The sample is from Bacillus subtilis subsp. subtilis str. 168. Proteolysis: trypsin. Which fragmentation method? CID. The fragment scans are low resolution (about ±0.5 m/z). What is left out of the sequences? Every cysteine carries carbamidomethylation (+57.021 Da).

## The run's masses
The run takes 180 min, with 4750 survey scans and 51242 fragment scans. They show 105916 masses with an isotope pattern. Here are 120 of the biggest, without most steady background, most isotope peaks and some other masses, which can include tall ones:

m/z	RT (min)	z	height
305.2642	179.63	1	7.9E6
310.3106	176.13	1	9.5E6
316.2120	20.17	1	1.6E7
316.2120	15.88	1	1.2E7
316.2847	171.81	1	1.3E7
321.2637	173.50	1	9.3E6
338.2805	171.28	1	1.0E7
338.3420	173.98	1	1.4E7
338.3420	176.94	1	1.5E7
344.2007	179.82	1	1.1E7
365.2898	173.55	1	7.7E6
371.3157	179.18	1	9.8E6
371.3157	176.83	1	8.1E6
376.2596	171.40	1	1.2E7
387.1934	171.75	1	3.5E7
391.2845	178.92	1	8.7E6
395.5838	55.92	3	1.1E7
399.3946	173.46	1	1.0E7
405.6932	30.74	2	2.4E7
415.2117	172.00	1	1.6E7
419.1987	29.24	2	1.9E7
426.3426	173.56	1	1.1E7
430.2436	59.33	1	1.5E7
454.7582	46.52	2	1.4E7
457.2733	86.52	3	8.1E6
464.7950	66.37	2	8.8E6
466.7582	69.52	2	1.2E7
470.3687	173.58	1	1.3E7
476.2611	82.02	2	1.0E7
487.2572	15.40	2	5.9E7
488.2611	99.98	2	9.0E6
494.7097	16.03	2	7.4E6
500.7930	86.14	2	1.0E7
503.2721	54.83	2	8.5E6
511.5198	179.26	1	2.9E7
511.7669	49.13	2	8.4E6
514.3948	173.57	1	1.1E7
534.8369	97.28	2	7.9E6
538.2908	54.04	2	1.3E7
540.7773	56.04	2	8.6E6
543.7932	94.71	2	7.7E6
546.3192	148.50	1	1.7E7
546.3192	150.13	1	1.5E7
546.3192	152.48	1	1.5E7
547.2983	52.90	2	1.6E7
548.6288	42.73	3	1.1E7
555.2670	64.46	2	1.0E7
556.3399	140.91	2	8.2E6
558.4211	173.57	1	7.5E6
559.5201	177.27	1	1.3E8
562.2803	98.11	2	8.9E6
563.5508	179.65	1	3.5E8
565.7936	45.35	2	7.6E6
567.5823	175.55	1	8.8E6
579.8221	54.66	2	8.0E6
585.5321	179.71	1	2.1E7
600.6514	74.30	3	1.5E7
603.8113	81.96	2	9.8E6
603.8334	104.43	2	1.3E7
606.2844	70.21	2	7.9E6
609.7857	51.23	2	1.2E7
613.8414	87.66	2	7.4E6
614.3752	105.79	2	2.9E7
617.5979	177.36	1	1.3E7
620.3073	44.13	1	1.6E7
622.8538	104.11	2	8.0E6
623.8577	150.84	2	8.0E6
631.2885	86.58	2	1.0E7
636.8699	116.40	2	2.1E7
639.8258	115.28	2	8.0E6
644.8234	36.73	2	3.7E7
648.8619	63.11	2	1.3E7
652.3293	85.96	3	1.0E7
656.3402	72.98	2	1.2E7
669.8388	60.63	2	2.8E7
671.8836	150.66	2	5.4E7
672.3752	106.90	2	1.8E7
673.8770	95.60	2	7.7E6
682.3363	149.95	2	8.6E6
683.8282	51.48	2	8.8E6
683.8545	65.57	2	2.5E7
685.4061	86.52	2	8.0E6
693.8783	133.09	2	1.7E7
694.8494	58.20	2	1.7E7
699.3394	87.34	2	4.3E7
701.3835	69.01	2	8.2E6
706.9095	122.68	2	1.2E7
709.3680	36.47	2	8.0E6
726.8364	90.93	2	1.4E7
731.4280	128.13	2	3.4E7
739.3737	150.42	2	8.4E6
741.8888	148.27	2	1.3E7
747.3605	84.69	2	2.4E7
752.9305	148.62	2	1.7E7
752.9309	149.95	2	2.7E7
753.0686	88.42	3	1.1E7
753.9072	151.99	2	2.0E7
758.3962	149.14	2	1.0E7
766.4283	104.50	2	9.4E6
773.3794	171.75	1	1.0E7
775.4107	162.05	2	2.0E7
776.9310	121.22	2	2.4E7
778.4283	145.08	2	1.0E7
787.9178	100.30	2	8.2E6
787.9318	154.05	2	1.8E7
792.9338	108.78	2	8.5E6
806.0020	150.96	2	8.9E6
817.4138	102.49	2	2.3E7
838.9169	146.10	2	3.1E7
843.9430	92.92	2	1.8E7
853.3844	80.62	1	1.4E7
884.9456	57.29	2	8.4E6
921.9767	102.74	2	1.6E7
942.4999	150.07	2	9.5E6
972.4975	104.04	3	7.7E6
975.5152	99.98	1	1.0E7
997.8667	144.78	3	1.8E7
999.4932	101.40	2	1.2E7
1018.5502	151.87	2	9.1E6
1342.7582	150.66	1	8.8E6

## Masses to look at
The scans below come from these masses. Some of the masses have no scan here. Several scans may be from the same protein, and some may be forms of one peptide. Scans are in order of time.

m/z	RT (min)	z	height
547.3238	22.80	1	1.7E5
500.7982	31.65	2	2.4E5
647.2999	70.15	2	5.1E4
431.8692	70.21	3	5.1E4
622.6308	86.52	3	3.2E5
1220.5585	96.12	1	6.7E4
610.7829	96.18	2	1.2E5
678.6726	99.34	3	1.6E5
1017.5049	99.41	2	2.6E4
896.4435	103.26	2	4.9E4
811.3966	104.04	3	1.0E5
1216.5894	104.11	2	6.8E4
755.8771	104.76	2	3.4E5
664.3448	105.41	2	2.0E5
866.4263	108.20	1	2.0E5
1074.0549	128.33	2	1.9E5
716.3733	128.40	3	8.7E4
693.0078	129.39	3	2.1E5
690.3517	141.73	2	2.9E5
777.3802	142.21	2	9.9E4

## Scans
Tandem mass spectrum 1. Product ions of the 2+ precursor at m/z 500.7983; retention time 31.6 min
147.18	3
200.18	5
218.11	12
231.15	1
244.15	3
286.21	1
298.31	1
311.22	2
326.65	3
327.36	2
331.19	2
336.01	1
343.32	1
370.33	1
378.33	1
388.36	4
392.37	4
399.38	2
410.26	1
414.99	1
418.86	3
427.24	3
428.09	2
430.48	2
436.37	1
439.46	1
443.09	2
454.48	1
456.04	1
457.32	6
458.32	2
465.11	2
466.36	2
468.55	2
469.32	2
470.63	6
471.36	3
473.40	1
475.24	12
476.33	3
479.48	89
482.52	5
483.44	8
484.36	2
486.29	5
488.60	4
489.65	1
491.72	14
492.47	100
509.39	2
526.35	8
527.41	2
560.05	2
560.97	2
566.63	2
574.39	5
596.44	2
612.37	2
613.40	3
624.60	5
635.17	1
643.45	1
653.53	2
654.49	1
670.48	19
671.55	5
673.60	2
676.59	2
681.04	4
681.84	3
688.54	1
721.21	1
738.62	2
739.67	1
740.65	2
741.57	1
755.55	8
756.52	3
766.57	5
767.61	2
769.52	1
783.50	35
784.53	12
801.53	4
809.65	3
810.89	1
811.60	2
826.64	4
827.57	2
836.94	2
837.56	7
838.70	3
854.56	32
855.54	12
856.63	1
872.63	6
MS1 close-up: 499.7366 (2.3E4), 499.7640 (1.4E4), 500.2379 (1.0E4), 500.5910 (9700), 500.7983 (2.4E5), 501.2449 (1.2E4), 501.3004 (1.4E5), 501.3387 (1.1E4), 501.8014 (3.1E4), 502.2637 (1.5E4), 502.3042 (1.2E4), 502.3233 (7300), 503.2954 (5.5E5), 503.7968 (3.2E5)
Peak assignments: y1 at 147.18; y2 at 218.11; y3 at 331.19; y4 at 388.36; y5 at 475.24; y6 at 574.39; y8 at 801.53; b3 at 427.24; b4 at 526.35; b5 at 613.40; b6 at 670.48; b7 at 783.50; b8 at 854.56; y5-H2O at 457.32; b8-NH3 at 837.56; prec-H2O^2 at 491.72; y5+i at 476.33; b4+i at 527.41; b6+i at 671.55; b8-NH3+i at 838.70; b8+i at 855.54
Assignment: [+43.0058]-RQVVSGIAK
Posterior probability: 85%
From: Methionine--tRNA ligase (metG, P37465)

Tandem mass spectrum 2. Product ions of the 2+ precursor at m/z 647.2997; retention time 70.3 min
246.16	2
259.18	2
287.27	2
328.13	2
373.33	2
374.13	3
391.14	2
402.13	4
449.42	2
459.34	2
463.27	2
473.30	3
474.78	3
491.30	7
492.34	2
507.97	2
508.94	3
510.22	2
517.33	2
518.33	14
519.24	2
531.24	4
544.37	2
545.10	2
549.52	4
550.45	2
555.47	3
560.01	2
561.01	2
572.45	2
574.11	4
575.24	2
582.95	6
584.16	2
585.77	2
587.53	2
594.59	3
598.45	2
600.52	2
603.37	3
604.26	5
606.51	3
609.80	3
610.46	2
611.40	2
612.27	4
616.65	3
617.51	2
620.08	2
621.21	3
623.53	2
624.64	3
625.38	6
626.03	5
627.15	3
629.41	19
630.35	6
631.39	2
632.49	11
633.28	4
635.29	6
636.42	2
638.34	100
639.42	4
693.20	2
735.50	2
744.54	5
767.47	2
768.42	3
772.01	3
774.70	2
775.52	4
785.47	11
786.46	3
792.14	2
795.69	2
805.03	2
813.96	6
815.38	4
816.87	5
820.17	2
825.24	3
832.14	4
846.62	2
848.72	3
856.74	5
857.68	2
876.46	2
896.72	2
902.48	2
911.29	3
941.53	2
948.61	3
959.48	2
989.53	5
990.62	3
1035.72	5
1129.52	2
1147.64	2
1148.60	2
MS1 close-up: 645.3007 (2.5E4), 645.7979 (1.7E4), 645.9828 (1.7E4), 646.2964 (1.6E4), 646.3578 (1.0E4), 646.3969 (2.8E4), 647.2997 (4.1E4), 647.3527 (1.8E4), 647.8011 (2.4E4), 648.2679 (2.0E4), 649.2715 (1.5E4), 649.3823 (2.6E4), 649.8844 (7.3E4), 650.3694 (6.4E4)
Peak assignments: y6 at 785.47; y7 at 948.61; y8^2 at 518.33; y4-H2O at 473.30; y6-NH3 at 768.42; b3-H2O at 328.13; y6+i at 786.46
Assignment: EESYFFRMGK
Posterior probability: 99%
From: Methionine--tRNA ligase (metG, P37465)

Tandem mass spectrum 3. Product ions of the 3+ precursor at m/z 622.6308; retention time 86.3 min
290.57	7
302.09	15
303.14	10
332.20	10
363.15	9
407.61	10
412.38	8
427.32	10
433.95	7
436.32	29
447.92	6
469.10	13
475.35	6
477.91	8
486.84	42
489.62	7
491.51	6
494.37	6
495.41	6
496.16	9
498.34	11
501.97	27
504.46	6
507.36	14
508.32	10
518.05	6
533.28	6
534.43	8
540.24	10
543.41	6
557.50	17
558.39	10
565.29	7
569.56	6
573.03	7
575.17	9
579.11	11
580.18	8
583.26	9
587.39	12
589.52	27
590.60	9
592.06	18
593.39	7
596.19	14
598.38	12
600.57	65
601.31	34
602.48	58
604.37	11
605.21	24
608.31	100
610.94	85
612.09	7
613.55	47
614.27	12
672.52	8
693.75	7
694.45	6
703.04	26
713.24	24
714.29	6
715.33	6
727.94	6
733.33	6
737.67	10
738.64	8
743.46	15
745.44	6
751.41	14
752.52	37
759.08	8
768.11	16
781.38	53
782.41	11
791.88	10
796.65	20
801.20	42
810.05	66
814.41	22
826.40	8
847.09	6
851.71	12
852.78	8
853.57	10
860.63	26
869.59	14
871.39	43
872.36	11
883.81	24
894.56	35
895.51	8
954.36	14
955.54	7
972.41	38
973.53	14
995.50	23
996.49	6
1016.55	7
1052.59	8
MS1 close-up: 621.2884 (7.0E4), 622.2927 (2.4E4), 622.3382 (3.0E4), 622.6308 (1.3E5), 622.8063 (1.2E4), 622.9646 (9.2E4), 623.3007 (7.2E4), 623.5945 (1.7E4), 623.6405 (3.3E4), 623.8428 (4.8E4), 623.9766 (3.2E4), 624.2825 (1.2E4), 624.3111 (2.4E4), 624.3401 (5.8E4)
Peak assignments: y3 at 332.20; y5 at 598.38; y6 at 713.24; y7 at 814.41; y8 at 871.39; y8^2 at 436.32; y9 at 972.41; y9^2 at 486.84; y10^2 at 543.41; y12^2 at 703.04; y13^2 at 752.52; y14^2 at 810.05; b3 at 363.15; b6 at 781.38; b7 at 894.56; b8 at 995.50; b8^2 at 498.34; b9 at 1052.59; b13^2 at 768.11; b14^2 at 796.65; b15^2 at 860.63; b5-NH3 at 601.31; y6+i at 714.29; b6+i at 782.41; y8+i at 872.36; b7+i at 895.51; y9+i at 973.53; b8+i at 996.49
Assignment: [+43.0058]-GFDVRYLTGTDEHGQK
Posterior probability: 80%
From: Methionine--tRNA ligase (metG, P37465), if the peptide is right

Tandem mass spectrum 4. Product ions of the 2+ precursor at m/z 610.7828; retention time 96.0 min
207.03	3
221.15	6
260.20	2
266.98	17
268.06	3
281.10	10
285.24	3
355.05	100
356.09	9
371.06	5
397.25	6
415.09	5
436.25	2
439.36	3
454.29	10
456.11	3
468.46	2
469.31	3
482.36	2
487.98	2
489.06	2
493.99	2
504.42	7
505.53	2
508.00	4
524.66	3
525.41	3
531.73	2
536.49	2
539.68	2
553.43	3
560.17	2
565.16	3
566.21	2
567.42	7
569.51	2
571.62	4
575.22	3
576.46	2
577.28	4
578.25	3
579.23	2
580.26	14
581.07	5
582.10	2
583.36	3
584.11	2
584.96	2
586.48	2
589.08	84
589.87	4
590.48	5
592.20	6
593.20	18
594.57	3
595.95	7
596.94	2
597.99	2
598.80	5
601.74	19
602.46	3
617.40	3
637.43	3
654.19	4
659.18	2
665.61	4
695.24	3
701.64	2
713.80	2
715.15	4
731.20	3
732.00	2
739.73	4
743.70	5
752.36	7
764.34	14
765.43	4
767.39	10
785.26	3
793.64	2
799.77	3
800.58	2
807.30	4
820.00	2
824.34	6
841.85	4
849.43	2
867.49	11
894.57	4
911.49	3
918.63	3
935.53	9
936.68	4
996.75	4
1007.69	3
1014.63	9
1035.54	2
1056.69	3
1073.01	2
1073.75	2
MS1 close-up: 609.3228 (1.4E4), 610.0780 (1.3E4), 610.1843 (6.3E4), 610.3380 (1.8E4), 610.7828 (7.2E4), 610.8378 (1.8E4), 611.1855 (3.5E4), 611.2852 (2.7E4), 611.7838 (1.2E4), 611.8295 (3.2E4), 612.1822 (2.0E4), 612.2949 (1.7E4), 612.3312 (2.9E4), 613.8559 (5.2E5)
Peak assignments: y3 at 397.25; y4 at 454.29; y5 at 567.42; y7 at 752.36; y8 at 867.49; y9 at 1014.63; b1 at 207.03; b3 at 469.31; b6 at 767.39; b7 at 824.34; b8 at 911.49; prec-H2O^2 at 601.74
Assignment: [+43.0058]-YFDGQIGSYK
Posterior probability: 90%
From: Methionine--tRNA ligase (metG, P37465)

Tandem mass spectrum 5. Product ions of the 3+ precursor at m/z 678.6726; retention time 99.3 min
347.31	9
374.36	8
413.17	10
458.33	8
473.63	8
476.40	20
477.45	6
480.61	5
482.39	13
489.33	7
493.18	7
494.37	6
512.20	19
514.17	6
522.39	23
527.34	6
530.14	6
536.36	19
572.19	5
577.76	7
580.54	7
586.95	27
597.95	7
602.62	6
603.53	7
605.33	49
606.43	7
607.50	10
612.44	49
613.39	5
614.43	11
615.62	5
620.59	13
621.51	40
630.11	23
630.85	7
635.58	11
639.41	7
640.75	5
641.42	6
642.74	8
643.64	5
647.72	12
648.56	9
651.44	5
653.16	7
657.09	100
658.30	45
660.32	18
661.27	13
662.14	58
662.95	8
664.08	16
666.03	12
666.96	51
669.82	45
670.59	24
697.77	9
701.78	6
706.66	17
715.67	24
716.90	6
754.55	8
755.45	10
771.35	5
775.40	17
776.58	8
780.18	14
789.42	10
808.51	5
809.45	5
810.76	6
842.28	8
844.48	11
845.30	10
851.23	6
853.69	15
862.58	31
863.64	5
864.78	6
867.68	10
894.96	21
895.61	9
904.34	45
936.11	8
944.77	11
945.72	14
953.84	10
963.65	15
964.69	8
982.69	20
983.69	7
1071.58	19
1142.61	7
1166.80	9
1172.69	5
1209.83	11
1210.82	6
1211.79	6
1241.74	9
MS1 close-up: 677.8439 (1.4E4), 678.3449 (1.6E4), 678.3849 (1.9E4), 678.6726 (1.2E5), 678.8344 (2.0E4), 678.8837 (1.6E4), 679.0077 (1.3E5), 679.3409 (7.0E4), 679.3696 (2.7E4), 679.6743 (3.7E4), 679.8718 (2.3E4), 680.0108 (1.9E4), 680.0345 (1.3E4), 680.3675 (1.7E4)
Peak assignments: y3 at 347.31; y4 at 476.40; y7 at 775.40; y8 at 862.58; y9 at 963.65; y9^2 at 482.39; y15^2 at 853.69; y16^2 at 904.34; y17^2 at 953.84; b10 at 1071.58; b10^2 at 536.36; b11 at 1172.69; b11^2 at 586.95; b10-H2O^2 at 527.34; b12-H2O^2 at 621.51; b5 or y4-H2O at 458.33; y5 or b6 at 605.33; y13^2 or b14^2 at 715.67; b15^2 or y14-H2O^2 at 780.18; b17^2 or y16-H2O^2 at 894.96; b18^2 or y17-H2O^2 at 944.77; y4+i at 477.45; y7+i at 776.58; y8+i at 863.64; y9+i at 964.69
Assignment: GAVTEFDHTLTSVAEETVK
Posterior probability: 99%
From: Methionine--tRNA ligase (metG, P37465)

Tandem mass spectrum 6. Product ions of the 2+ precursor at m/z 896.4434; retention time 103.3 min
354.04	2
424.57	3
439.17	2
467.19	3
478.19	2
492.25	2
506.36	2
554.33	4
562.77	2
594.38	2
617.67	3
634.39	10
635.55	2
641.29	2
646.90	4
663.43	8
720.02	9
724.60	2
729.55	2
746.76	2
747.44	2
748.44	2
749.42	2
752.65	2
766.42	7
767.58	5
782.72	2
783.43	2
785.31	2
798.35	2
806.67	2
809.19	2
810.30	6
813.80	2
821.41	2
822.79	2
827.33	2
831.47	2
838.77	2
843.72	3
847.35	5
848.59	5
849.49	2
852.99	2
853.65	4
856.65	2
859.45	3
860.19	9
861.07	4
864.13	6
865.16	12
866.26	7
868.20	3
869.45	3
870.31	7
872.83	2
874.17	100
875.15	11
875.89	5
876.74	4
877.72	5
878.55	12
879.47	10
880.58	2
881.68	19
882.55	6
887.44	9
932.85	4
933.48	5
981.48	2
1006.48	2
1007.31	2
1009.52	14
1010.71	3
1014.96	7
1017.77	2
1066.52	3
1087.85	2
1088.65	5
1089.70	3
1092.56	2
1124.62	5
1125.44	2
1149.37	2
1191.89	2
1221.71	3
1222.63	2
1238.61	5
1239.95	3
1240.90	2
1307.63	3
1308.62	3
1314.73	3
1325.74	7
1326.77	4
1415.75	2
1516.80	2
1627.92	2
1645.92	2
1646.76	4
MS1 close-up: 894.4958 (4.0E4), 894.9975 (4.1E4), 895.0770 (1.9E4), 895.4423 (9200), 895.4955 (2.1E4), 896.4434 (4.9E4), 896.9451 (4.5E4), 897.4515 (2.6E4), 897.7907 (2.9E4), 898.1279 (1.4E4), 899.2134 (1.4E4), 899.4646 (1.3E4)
Peak assignments: y4 at 478.19; y5 at 634.39; y6 at 747.44; y8 at 1009.52; y9 at 1124.62; y10 at 1238.61; y11 at 1325.74; y11^2 at 663.43; y12^2 at 720.02; b4 at 467.19; b5 at 554.33; b7 at 783.43; b11 at 1314.73; b12 at 1415.75; b13 at 1516.80; b14 at 1645.92; y6-H2O at 729.55; y11-H2O at 1307.63; y11-NH3 at 1308.62; b7-NH3 at 766.42; prec-H2O^2 at 887.44; y5+i at 635.55; y8+i at 1010.71; y9+i at 1125.44; y11+i at 1326.77
Assignment: [-17.0265]-QLEISNDDFIRTTEK
Posterior probability: 99%
From: Methionine--tRNA ligase (metG, P37465)

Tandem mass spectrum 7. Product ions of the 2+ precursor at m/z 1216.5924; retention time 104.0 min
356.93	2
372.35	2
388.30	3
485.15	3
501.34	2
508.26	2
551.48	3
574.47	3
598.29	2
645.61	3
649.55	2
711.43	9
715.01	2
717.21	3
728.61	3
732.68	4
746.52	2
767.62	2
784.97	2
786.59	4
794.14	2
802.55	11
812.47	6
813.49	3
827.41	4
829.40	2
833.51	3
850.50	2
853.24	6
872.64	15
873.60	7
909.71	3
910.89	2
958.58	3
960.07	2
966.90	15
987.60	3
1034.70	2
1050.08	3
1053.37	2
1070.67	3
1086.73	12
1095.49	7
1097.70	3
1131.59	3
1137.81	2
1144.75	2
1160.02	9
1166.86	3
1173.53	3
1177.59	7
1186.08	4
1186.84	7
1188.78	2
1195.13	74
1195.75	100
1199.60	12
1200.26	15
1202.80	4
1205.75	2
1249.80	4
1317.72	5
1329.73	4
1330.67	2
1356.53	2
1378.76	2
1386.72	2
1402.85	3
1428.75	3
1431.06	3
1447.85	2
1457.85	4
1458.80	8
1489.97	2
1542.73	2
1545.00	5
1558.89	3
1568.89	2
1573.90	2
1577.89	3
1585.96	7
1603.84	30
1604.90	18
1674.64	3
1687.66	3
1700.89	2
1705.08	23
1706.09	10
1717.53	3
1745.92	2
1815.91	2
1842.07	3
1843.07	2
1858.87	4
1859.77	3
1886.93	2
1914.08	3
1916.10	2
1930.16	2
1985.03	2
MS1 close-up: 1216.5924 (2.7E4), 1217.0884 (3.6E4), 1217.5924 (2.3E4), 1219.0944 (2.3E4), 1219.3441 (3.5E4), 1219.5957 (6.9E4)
Peak assignments: y3 at 388.30; y5 at 574.47; y6 at 645.61; y8 at 872.64; y9 at 987.60; y10 at 1086.73; y11 at 1249.80; y12 at 1378.76; y14 at 1603.84; y14^2 at 802.55; y15 at 1705.08; y15^2 at 853.24; y17^2 at 966.90; y20^2 at 1160.02; b3 at 372.35; b4 at 501.34; b6 at 728.61; b7 at 829.40; b16 at 1858.87; b17 at 1930.16; y13-NH3 at 1489.97; y14-H2O at 1585.96; y17-H2O at 1914.08; b5-NH3 at 598.29; b6-NH3 at 711.43; b7-NH3 at 812.47; b11-NH3 at 1329.73; b12-NH3 at 1428.75; b16-NH3 at 1842.07; b7-NH3+i at 813.49; y8+i at 873.60; b11-NH3+i at 1330.67; y14+i at 1604.90; y15+i at 1706.09; b16-NH3+i at 1843.07; b16+i at 1859.77
Assignment: [+43.0058]-AEQENITPQEYVDRAAADIQK
Posterior probability: 70%
From: Methionine--tRNA ligase (metG, P37465), if the peptide is right

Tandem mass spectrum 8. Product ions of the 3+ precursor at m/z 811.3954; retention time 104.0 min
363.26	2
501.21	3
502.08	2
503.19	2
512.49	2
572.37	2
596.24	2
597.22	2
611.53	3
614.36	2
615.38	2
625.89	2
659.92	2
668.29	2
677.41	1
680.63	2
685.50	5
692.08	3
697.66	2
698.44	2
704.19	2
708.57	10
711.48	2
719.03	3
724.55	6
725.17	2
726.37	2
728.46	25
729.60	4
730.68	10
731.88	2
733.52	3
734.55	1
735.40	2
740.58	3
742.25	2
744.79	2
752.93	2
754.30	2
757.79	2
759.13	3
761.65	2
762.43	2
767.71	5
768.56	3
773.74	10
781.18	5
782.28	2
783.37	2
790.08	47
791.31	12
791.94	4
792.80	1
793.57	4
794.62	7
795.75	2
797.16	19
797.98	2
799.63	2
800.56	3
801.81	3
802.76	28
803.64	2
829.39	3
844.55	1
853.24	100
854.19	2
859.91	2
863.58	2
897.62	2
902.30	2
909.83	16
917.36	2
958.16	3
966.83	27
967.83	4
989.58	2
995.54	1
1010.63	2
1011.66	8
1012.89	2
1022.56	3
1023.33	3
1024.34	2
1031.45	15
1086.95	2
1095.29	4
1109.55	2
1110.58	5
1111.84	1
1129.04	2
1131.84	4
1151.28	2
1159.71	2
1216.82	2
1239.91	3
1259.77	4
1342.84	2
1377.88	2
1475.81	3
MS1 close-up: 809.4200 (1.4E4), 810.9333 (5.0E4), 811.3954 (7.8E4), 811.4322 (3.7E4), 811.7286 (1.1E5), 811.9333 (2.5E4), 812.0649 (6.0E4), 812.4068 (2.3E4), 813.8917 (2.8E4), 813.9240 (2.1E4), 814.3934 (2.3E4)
Peak assignments: y14^2 at 802.76; y15^2 at 853.24; y16^2 at 909.83; y17^2 at 966.83; y18^2 at 1031.45; y19^2 at 1095.29; y19^3 at 730.68; y20^3 at 773.74; b4 at 501.21; b6 at 728.46; b7 at 829.39; y7-H2O at 698.44; b6+i at 729.60
Assignment: [+43.0058]-AEQENITPQEYVDRAAADIQK
Posterior probability: 85%
From: Methionine--tRNA ligase (metG, P37465)

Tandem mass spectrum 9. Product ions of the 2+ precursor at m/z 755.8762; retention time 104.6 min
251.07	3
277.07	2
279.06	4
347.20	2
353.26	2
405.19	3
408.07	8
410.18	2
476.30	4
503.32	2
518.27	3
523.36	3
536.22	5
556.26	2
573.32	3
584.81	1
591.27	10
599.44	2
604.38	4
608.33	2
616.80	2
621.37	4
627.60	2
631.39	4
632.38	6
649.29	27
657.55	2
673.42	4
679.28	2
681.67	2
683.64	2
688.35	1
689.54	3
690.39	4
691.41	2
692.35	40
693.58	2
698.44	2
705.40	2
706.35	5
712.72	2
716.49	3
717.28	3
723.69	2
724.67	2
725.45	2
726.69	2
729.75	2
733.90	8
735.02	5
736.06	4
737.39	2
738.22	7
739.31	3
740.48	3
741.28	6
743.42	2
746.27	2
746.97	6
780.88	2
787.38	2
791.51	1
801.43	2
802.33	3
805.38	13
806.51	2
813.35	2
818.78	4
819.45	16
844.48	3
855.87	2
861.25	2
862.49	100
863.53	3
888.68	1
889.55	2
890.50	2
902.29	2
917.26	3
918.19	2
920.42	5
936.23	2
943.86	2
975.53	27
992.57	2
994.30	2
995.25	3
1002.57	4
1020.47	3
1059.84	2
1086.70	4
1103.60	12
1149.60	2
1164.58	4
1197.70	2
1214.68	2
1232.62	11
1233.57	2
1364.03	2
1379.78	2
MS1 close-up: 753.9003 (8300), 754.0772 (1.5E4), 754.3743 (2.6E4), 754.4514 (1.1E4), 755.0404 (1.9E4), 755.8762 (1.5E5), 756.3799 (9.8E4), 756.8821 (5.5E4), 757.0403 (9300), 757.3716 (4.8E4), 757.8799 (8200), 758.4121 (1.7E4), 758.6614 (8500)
Peak assignments: y3 at 347.20; y4 at 476.30; y5 at 591.27; y6 at 692.35; y7 at 805.38; y8 at 862.49; y9 at 975.53; y10 at 1103.60; y11 at 1232.62; y11^2 at 616.80; y12^2 at 690.39; b2 at 279.06; b3 at 408.07; b4 at 536.22; b5 at 649.29; b6 at 706.35; b7 at 819.45; b8 at 920.42; b10 at 1164.58; y5-H2O at 573.32; y8-H2O at 844.48; y11-H2O at 1214.68; b4-H2O at 518.27; b5-H2O at 631.39; b5-NH3 at 632.38; b7-H2O at 801.43; b7-NH3 at 802.33; a2 at 251.07; a5 at 621.37; prec-H2O^2 at 746.97; y7+i at 806.51; y8+i at 863.53
Assignment: MFEQLGITDESLK
Posterior probability: 99%
From: Methionine--tRNA ligase (metG, P37465)

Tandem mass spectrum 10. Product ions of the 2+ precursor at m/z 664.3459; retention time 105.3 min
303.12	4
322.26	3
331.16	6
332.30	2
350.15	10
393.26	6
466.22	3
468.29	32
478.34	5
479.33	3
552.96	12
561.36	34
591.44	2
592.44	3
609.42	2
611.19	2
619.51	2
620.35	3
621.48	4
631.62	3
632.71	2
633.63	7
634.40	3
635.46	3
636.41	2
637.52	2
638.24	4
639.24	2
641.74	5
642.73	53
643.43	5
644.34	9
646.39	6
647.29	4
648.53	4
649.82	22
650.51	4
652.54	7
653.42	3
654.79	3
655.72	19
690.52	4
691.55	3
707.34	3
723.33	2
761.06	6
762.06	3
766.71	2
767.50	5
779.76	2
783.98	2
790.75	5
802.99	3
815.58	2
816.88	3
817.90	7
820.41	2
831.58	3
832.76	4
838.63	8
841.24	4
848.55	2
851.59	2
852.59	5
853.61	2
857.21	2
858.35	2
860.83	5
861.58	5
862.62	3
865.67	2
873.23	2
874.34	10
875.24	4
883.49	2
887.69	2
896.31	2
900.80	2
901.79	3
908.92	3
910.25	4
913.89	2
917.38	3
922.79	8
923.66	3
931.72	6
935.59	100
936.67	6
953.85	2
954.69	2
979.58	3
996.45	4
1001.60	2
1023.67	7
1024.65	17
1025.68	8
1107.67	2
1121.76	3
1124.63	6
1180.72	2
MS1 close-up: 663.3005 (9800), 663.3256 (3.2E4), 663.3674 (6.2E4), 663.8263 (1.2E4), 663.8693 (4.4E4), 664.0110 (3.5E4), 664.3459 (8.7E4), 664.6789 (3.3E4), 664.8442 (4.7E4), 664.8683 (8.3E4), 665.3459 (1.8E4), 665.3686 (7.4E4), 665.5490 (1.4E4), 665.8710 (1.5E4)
Peak assignments: y6 at 652.54; y7 at 767.50; y8 at 838.63; y9 at 935.59; y9^2 at 468.29; y10 at 1121.76; b2 at 393.26; b4 at 561.36; b9 at 1124.63; prec-H2O^2 at 655.72; y6+i at 653.42; y9+i at 936.67
Assignment: [+43.0058]-YWPADVHLVGK
Posterior probability: 85%
From: Methionine--tRNA ligase (metG, P37465)

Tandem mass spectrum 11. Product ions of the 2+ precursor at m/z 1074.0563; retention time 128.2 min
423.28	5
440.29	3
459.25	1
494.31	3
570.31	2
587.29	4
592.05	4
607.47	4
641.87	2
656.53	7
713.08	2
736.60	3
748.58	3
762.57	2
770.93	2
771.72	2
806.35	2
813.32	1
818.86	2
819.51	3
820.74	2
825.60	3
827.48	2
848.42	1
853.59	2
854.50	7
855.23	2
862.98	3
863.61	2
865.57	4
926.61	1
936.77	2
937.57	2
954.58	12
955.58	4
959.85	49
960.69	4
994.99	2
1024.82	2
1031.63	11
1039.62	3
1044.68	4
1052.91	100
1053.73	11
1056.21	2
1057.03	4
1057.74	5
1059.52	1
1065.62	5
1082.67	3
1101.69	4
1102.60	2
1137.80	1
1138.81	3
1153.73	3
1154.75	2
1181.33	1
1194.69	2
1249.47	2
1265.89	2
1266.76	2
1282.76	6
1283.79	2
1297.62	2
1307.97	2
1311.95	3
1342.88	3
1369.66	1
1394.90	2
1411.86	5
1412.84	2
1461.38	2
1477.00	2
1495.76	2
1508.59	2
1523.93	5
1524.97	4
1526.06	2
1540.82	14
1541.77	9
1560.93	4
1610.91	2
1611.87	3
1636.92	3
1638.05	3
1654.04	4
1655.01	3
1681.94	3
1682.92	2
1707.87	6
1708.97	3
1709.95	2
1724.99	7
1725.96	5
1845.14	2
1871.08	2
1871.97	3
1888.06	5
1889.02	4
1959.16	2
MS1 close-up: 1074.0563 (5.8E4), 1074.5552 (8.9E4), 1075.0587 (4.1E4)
Peak assignments: y3 at 423.28; y4 at 494.31; y5 at 607.47; y6 at 736.60; y7 at 865.57; y13 at 1560.93; y16^2 at 959.85; b4 at 440.29; b5 at 587.29; b9 at 1082.67; b10 at 1153.73; b11 at 1282.76; b12 at 1411.86; b13 at 1540.82; b14 at 1654.04; b15 at 1724.99; b16 at 1888.06; b12-NH3 at 1394.90; b13-NH3 at 1523.93; b14-NH3 at 1636.92; a6 at 656.53; b10+i at 1154.75; b11+i at 1283.79; b12+i at 1412.84; b13-NH3+i at 1524.97; b13+i at 1541.77; b14-NH3+i at 1638.05; b14+i at 1655.01; b15+i at 1725.96; b16+i at 1889.02
Assignment: [+43.0058]-GEPLFPRLEAEEEIAYIK
Posterior probability: 45%
Also possible: [+43.0058]-GEPLFPRIEAEEEIAYIK, 45%
From: Methionine--tRNA ligase (metG, P37465)

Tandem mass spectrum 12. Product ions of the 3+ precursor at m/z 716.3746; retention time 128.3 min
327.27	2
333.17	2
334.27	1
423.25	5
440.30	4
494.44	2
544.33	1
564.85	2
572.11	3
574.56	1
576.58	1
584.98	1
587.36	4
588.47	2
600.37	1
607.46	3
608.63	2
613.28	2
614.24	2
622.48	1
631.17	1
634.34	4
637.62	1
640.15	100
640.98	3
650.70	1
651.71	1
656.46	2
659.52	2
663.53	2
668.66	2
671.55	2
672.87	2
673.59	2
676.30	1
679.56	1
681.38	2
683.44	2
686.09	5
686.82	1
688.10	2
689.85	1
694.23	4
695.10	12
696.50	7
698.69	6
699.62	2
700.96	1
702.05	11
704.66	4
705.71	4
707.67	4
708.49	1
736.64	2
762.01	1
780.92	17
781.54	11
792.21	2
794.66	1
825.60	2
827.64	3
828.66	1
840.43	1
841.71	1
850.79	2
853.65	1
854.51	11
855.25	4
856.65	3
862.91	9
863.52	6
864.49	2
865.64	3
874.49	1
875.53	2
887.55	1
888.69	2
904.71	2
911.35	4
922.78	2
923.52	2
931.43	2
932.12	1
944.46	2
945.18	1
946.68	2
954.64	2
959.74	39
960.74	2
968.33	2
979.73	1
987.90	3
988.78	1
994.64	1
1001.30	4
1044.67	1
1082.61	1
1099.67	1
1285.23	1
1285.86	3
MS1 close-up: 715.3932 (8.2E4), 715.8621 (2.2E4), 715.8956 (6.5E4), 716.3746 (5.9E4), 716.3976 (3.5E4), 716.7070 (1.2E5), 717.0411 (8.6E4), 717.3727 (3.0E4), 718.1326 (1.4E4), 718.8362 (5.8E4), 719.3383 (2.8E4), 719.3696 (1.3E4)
Peak assignments: y3 at 423.25; y4 at 494.44; y5 at 607.46; y7 at 865.64; y13^2 at 780.92; y15^2 at 911.35; y16^2 at 959.74; y16^3 at 640.15; b4 at 440.30; b5 at 587.36; b14^2 at 827.64; b15^2 at 862.91; b17^2 at 1001.30
Assignment: [+43.0058]-GEPLFPRLEAEEEIAYIK
Posterior probability: 45%
Also possible: [+43.0058]-GEPLFPRIEAEEEIAYIK, 45%
From: Methionine--tRNA ligase (metG, P37465)

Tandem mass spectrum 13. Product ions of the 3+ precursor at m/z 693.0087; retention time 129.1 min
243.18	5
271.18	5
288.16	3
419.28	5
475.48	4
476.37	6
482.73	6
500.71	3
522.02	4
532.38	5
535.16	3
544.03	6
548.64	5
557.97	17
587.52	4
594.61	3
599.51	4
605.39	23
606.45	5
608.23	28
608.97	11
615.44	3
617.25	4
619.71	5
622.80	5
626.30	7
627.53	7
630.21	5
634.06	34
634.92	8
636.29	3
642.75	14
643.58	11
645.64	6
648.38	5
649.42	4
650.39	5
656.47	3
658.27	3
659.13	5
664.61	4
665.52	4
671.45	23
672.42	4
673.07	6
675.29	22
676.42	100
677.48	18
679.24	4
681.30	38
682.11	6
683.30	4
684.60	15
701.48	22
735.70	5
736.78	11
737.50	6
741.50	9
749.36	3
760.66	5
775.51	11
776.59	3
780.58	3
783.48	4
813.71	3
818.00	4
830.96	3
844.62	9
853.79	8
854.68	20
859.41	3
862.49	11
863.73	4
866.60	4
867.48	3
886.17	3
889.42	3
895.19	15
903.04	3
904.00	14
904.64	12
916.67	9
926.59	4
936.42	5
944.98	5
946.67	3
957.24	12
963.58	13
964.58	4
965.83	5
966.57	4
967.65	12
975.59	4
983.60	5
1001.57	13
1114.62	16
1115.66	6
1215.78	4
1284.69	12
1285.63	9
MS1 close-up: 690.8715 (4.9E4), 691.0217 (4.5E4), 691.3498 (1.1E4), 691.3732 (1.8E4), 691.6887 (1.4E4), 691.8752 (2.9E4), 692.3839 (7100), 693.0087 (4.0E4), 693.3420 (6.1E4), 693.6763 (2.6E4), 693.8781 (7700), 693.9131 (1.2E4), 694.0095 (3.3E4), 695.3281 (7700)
Against scan 5, the neutral mass is about 43.01 Da heavier. The peaks in common include that scan's y4, y7, y8, y9, y15^2 and y16^2. Shifted by that mass, divided by the ion's charge: scan 5's b10 to 1114.62, b10^2 to 557.97, b11^2 to 608.23.
Peak assignments: y4 at 476.37; y5 at 605.39; y6 at 676.42; y7 at 775.51; y8 at 862.49; y9 at 963.58; y15^2 at 853.79; y16^2 at 904.00; b3 at 271.18; b6 at 648.38; b9 at 1001.57; b10 at 1114.62; b10^2 at 557.97; b11^2 at 608.23; b13^2 at 701.48; b14^2 at 736.78; b17^2 at 916.67; y16-H2O^2 at 895.19; b12-H2O at 1284.69; b18-H2O^2 at 957.24; a3 at 243.18; y15-H2O^2 or y8-H2O at 844.62; y5+i at 606.45; y6+i at 677.48; y7+i at 776.59; y9+i at 964.58; b10+i at 1115.66; b12-H2O+i at 1285.63
Assignment: [+43.0058]-GAVTEFDHTLTSVAEETVK
Posterior probability: 80%
From: Methionine--tRNA ligase (metG, P37465), if the peptide is right

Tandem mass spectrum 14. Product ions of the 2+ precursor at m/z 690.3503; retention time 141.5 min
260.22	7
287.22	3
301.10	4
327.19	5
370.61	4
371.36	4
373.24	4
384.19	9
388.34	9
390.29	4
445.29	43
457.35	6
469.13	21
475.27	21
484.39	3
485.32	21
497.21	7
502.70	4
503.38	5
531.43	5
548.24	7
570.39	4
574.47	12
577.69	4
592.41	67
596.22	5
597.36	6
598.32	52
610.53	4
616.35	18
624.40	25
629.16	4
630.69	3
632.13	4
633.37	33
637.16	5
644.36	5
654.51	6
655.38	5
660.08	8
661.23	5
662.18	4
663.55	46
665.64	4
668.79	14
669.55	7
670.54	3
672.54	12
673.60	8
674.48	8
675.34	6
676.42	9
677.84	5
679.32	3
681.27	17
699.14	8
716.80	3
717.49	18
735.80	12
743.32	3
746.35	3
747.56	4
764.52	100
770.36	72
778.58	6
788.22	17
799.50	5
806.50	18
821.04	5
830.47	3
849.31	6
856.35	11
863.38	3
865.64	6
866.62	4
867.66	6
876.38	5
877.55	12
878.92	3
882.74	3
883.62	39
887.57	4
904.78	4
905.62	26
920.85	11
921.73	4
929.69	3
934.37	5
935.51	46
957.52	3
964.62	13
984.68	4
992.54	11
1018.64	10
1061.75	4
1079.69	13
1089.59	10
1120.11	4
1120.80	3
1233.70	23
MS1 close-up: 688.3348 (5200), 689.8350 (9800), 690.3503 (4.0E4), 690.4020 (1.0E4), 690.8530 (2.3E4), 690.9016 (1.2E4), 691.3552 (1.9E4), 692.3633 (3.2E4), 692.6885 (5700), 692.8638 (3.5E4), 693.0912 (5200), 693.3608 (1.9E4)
Peak assignments: y2 at 260.22; y3 at 388.34; y4 at 445.29; y5 at 592.41; y6 at 663.55; y7 at 764.52; y8 at 877.55; y9 at 964.62; y10 at 1079.69; y11^2 at 633.37; b4 at 503.38; b5 at 616.35; b6 at 717.49; b8 at 935.51; b9 at 992.54; b11 at 1233.70; y3-NH3 at 371.36; y5-H2O at 574.47; y7-NH3 at 747.56; y11-H2O^2 at 624.40; b4-H2O at 485.32; b5-H2O at 598.32; b7-H2O at 770.36; a4 at 475.27; prec-H2O^2 at 681.27
Assignment: [+43.0058]-AWDSITAFGQLK
Posterior probability: 90%
From: Methionine--tRNA ligase (metG, P37465)

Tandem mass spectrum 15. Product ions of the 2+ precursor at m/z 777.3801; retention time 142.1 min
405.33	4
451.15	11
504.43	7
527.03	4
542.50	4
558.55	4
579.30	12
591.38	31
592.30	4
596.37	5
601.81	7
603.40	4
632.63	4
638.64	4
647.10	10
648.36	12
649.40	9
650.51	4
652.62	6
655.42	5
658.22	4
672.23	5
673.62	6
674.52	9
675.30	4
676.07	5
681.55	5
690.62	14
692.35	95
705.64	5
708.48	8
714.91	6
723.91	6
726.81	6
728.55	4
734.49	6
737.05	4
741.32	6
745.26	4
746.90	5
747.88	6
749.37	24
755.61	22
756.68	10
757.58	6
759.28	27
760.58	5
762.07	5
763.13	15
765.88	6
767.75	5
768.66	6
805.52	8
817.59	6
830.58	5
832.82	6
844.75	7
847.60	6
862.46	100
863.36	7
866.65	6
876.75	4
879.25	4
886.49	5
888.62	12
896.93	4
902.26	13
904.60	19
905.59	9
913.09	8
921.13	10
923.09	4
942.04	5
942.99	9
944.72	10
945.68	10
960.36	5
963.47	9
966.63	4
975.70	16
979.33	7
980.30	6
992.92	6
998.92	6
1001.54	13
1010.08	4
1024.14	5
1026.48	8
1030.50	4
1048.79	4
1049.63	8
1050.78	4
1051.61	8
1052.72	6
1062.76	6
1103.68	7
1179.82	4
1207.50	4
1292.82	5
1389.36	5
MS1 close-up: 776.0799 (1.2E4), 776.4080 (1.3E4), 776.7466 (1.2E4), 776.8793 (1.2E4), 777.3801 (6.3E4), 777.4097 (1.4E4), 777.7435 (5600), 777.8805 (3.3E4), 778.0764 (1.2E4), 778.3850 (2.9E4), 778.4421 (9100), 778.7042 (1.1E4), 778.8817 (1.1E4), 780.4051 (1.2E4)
Relative to scan 9, the neutral mass is about 43.01 Da heavier. Shared peaks include scan 9's y5, y7, y8, y9, y10 and y12^2. Shifted by that mass: that scan's b3 to 451.15, b4 to 579.30, b6 to 749.37, b8 to 963.47, b10 to 1207.50.
Peak assignments: y5 at 591.38; y7 at 805.52; y8 at 862.46; y9 at 975.70; y10 at 1103.68; y12^2 at 690.62; b3 at 451.15; b4 at 579.30; b6 at 749.37; b8 at 963.47; b10 at 1207.50; y6 or b5 at 692.35; y5+i at 592.30; y8+i at 863.36
Assignment: [+43.0058]-MFEQLGITDESLK
Posterior probability: 90%
From: Methionine--tRNA ligase (metG, P37465)

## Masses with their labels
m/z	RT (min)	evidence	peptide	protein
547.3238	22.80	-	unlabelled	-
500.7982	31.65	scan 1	[+43.0058]-RQVVSGIAK	metG
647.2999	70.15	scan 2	EESYFFRMGK	metG
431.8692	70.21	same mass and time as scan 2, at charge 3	EESYFFRMGK	metG
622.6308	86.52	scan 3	[+43.0058]-GFDVRYLTGTDEHGQK (uncertain)	metG, if the peptide is right
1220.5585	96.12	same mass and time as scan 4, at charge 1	[+43.0058]-YFDGQIGSYK	metG
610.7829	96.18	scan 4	[+43.0058]-YFDGQIGSYK	metG
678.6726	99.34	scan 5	GAVTEFDHTLTSVAEETVK	metG
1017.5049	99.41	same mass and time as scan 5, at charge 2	GAVTEFDHTLTSVAEETVK	metG
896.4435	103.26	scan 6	[-17.0265]-QLEISNDDFIRTTEK	metG
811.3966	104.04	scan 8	[+43.0058]-AEQENITPQEYVDRAAADIQK	metG
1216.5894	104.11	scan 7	[+43.0058]-AEQENITPQEYVDRAAADIQK (uncertain)	metG, if the peptide is right
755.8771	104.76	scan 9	MFEQLGITDESLK	metG
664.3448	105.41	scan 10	[+43.0058]-YWPADVHLVGK	metG
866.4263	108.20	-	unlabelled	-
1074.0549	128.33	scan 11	[+43.0058]-GEPLFPRLEAEEEIAYIK (I or L uncertain)	metG
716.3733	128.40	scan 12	[+43.0058]-GEPLFPRLEAEEEIAYIK (I or L uncertain)	metG
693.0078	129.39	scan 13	[+43.0058]-GAVTEFDHTLTSVAEETVK (uncertain)	metG, if the peptide is right
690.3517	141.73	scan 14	[+43.0058]-AWDSITAFGQLK	metG
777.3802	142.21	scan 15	[+43.0058]-MFEQLGITDESLK	metG

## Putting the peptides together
- Scans 1, 2, 4, 5, 6, 8, 9, 10, 11, 12, 14 and 15: 10 peptides of Methionine--tRNA ligase (metG, P37465). These scans cover residues 63-83, 87-101, 170-179, 264-274, 381-409, 485-509, 516-533 and 599-607 of its 664 residues. Scans 3, 7 and 13 may belong here too.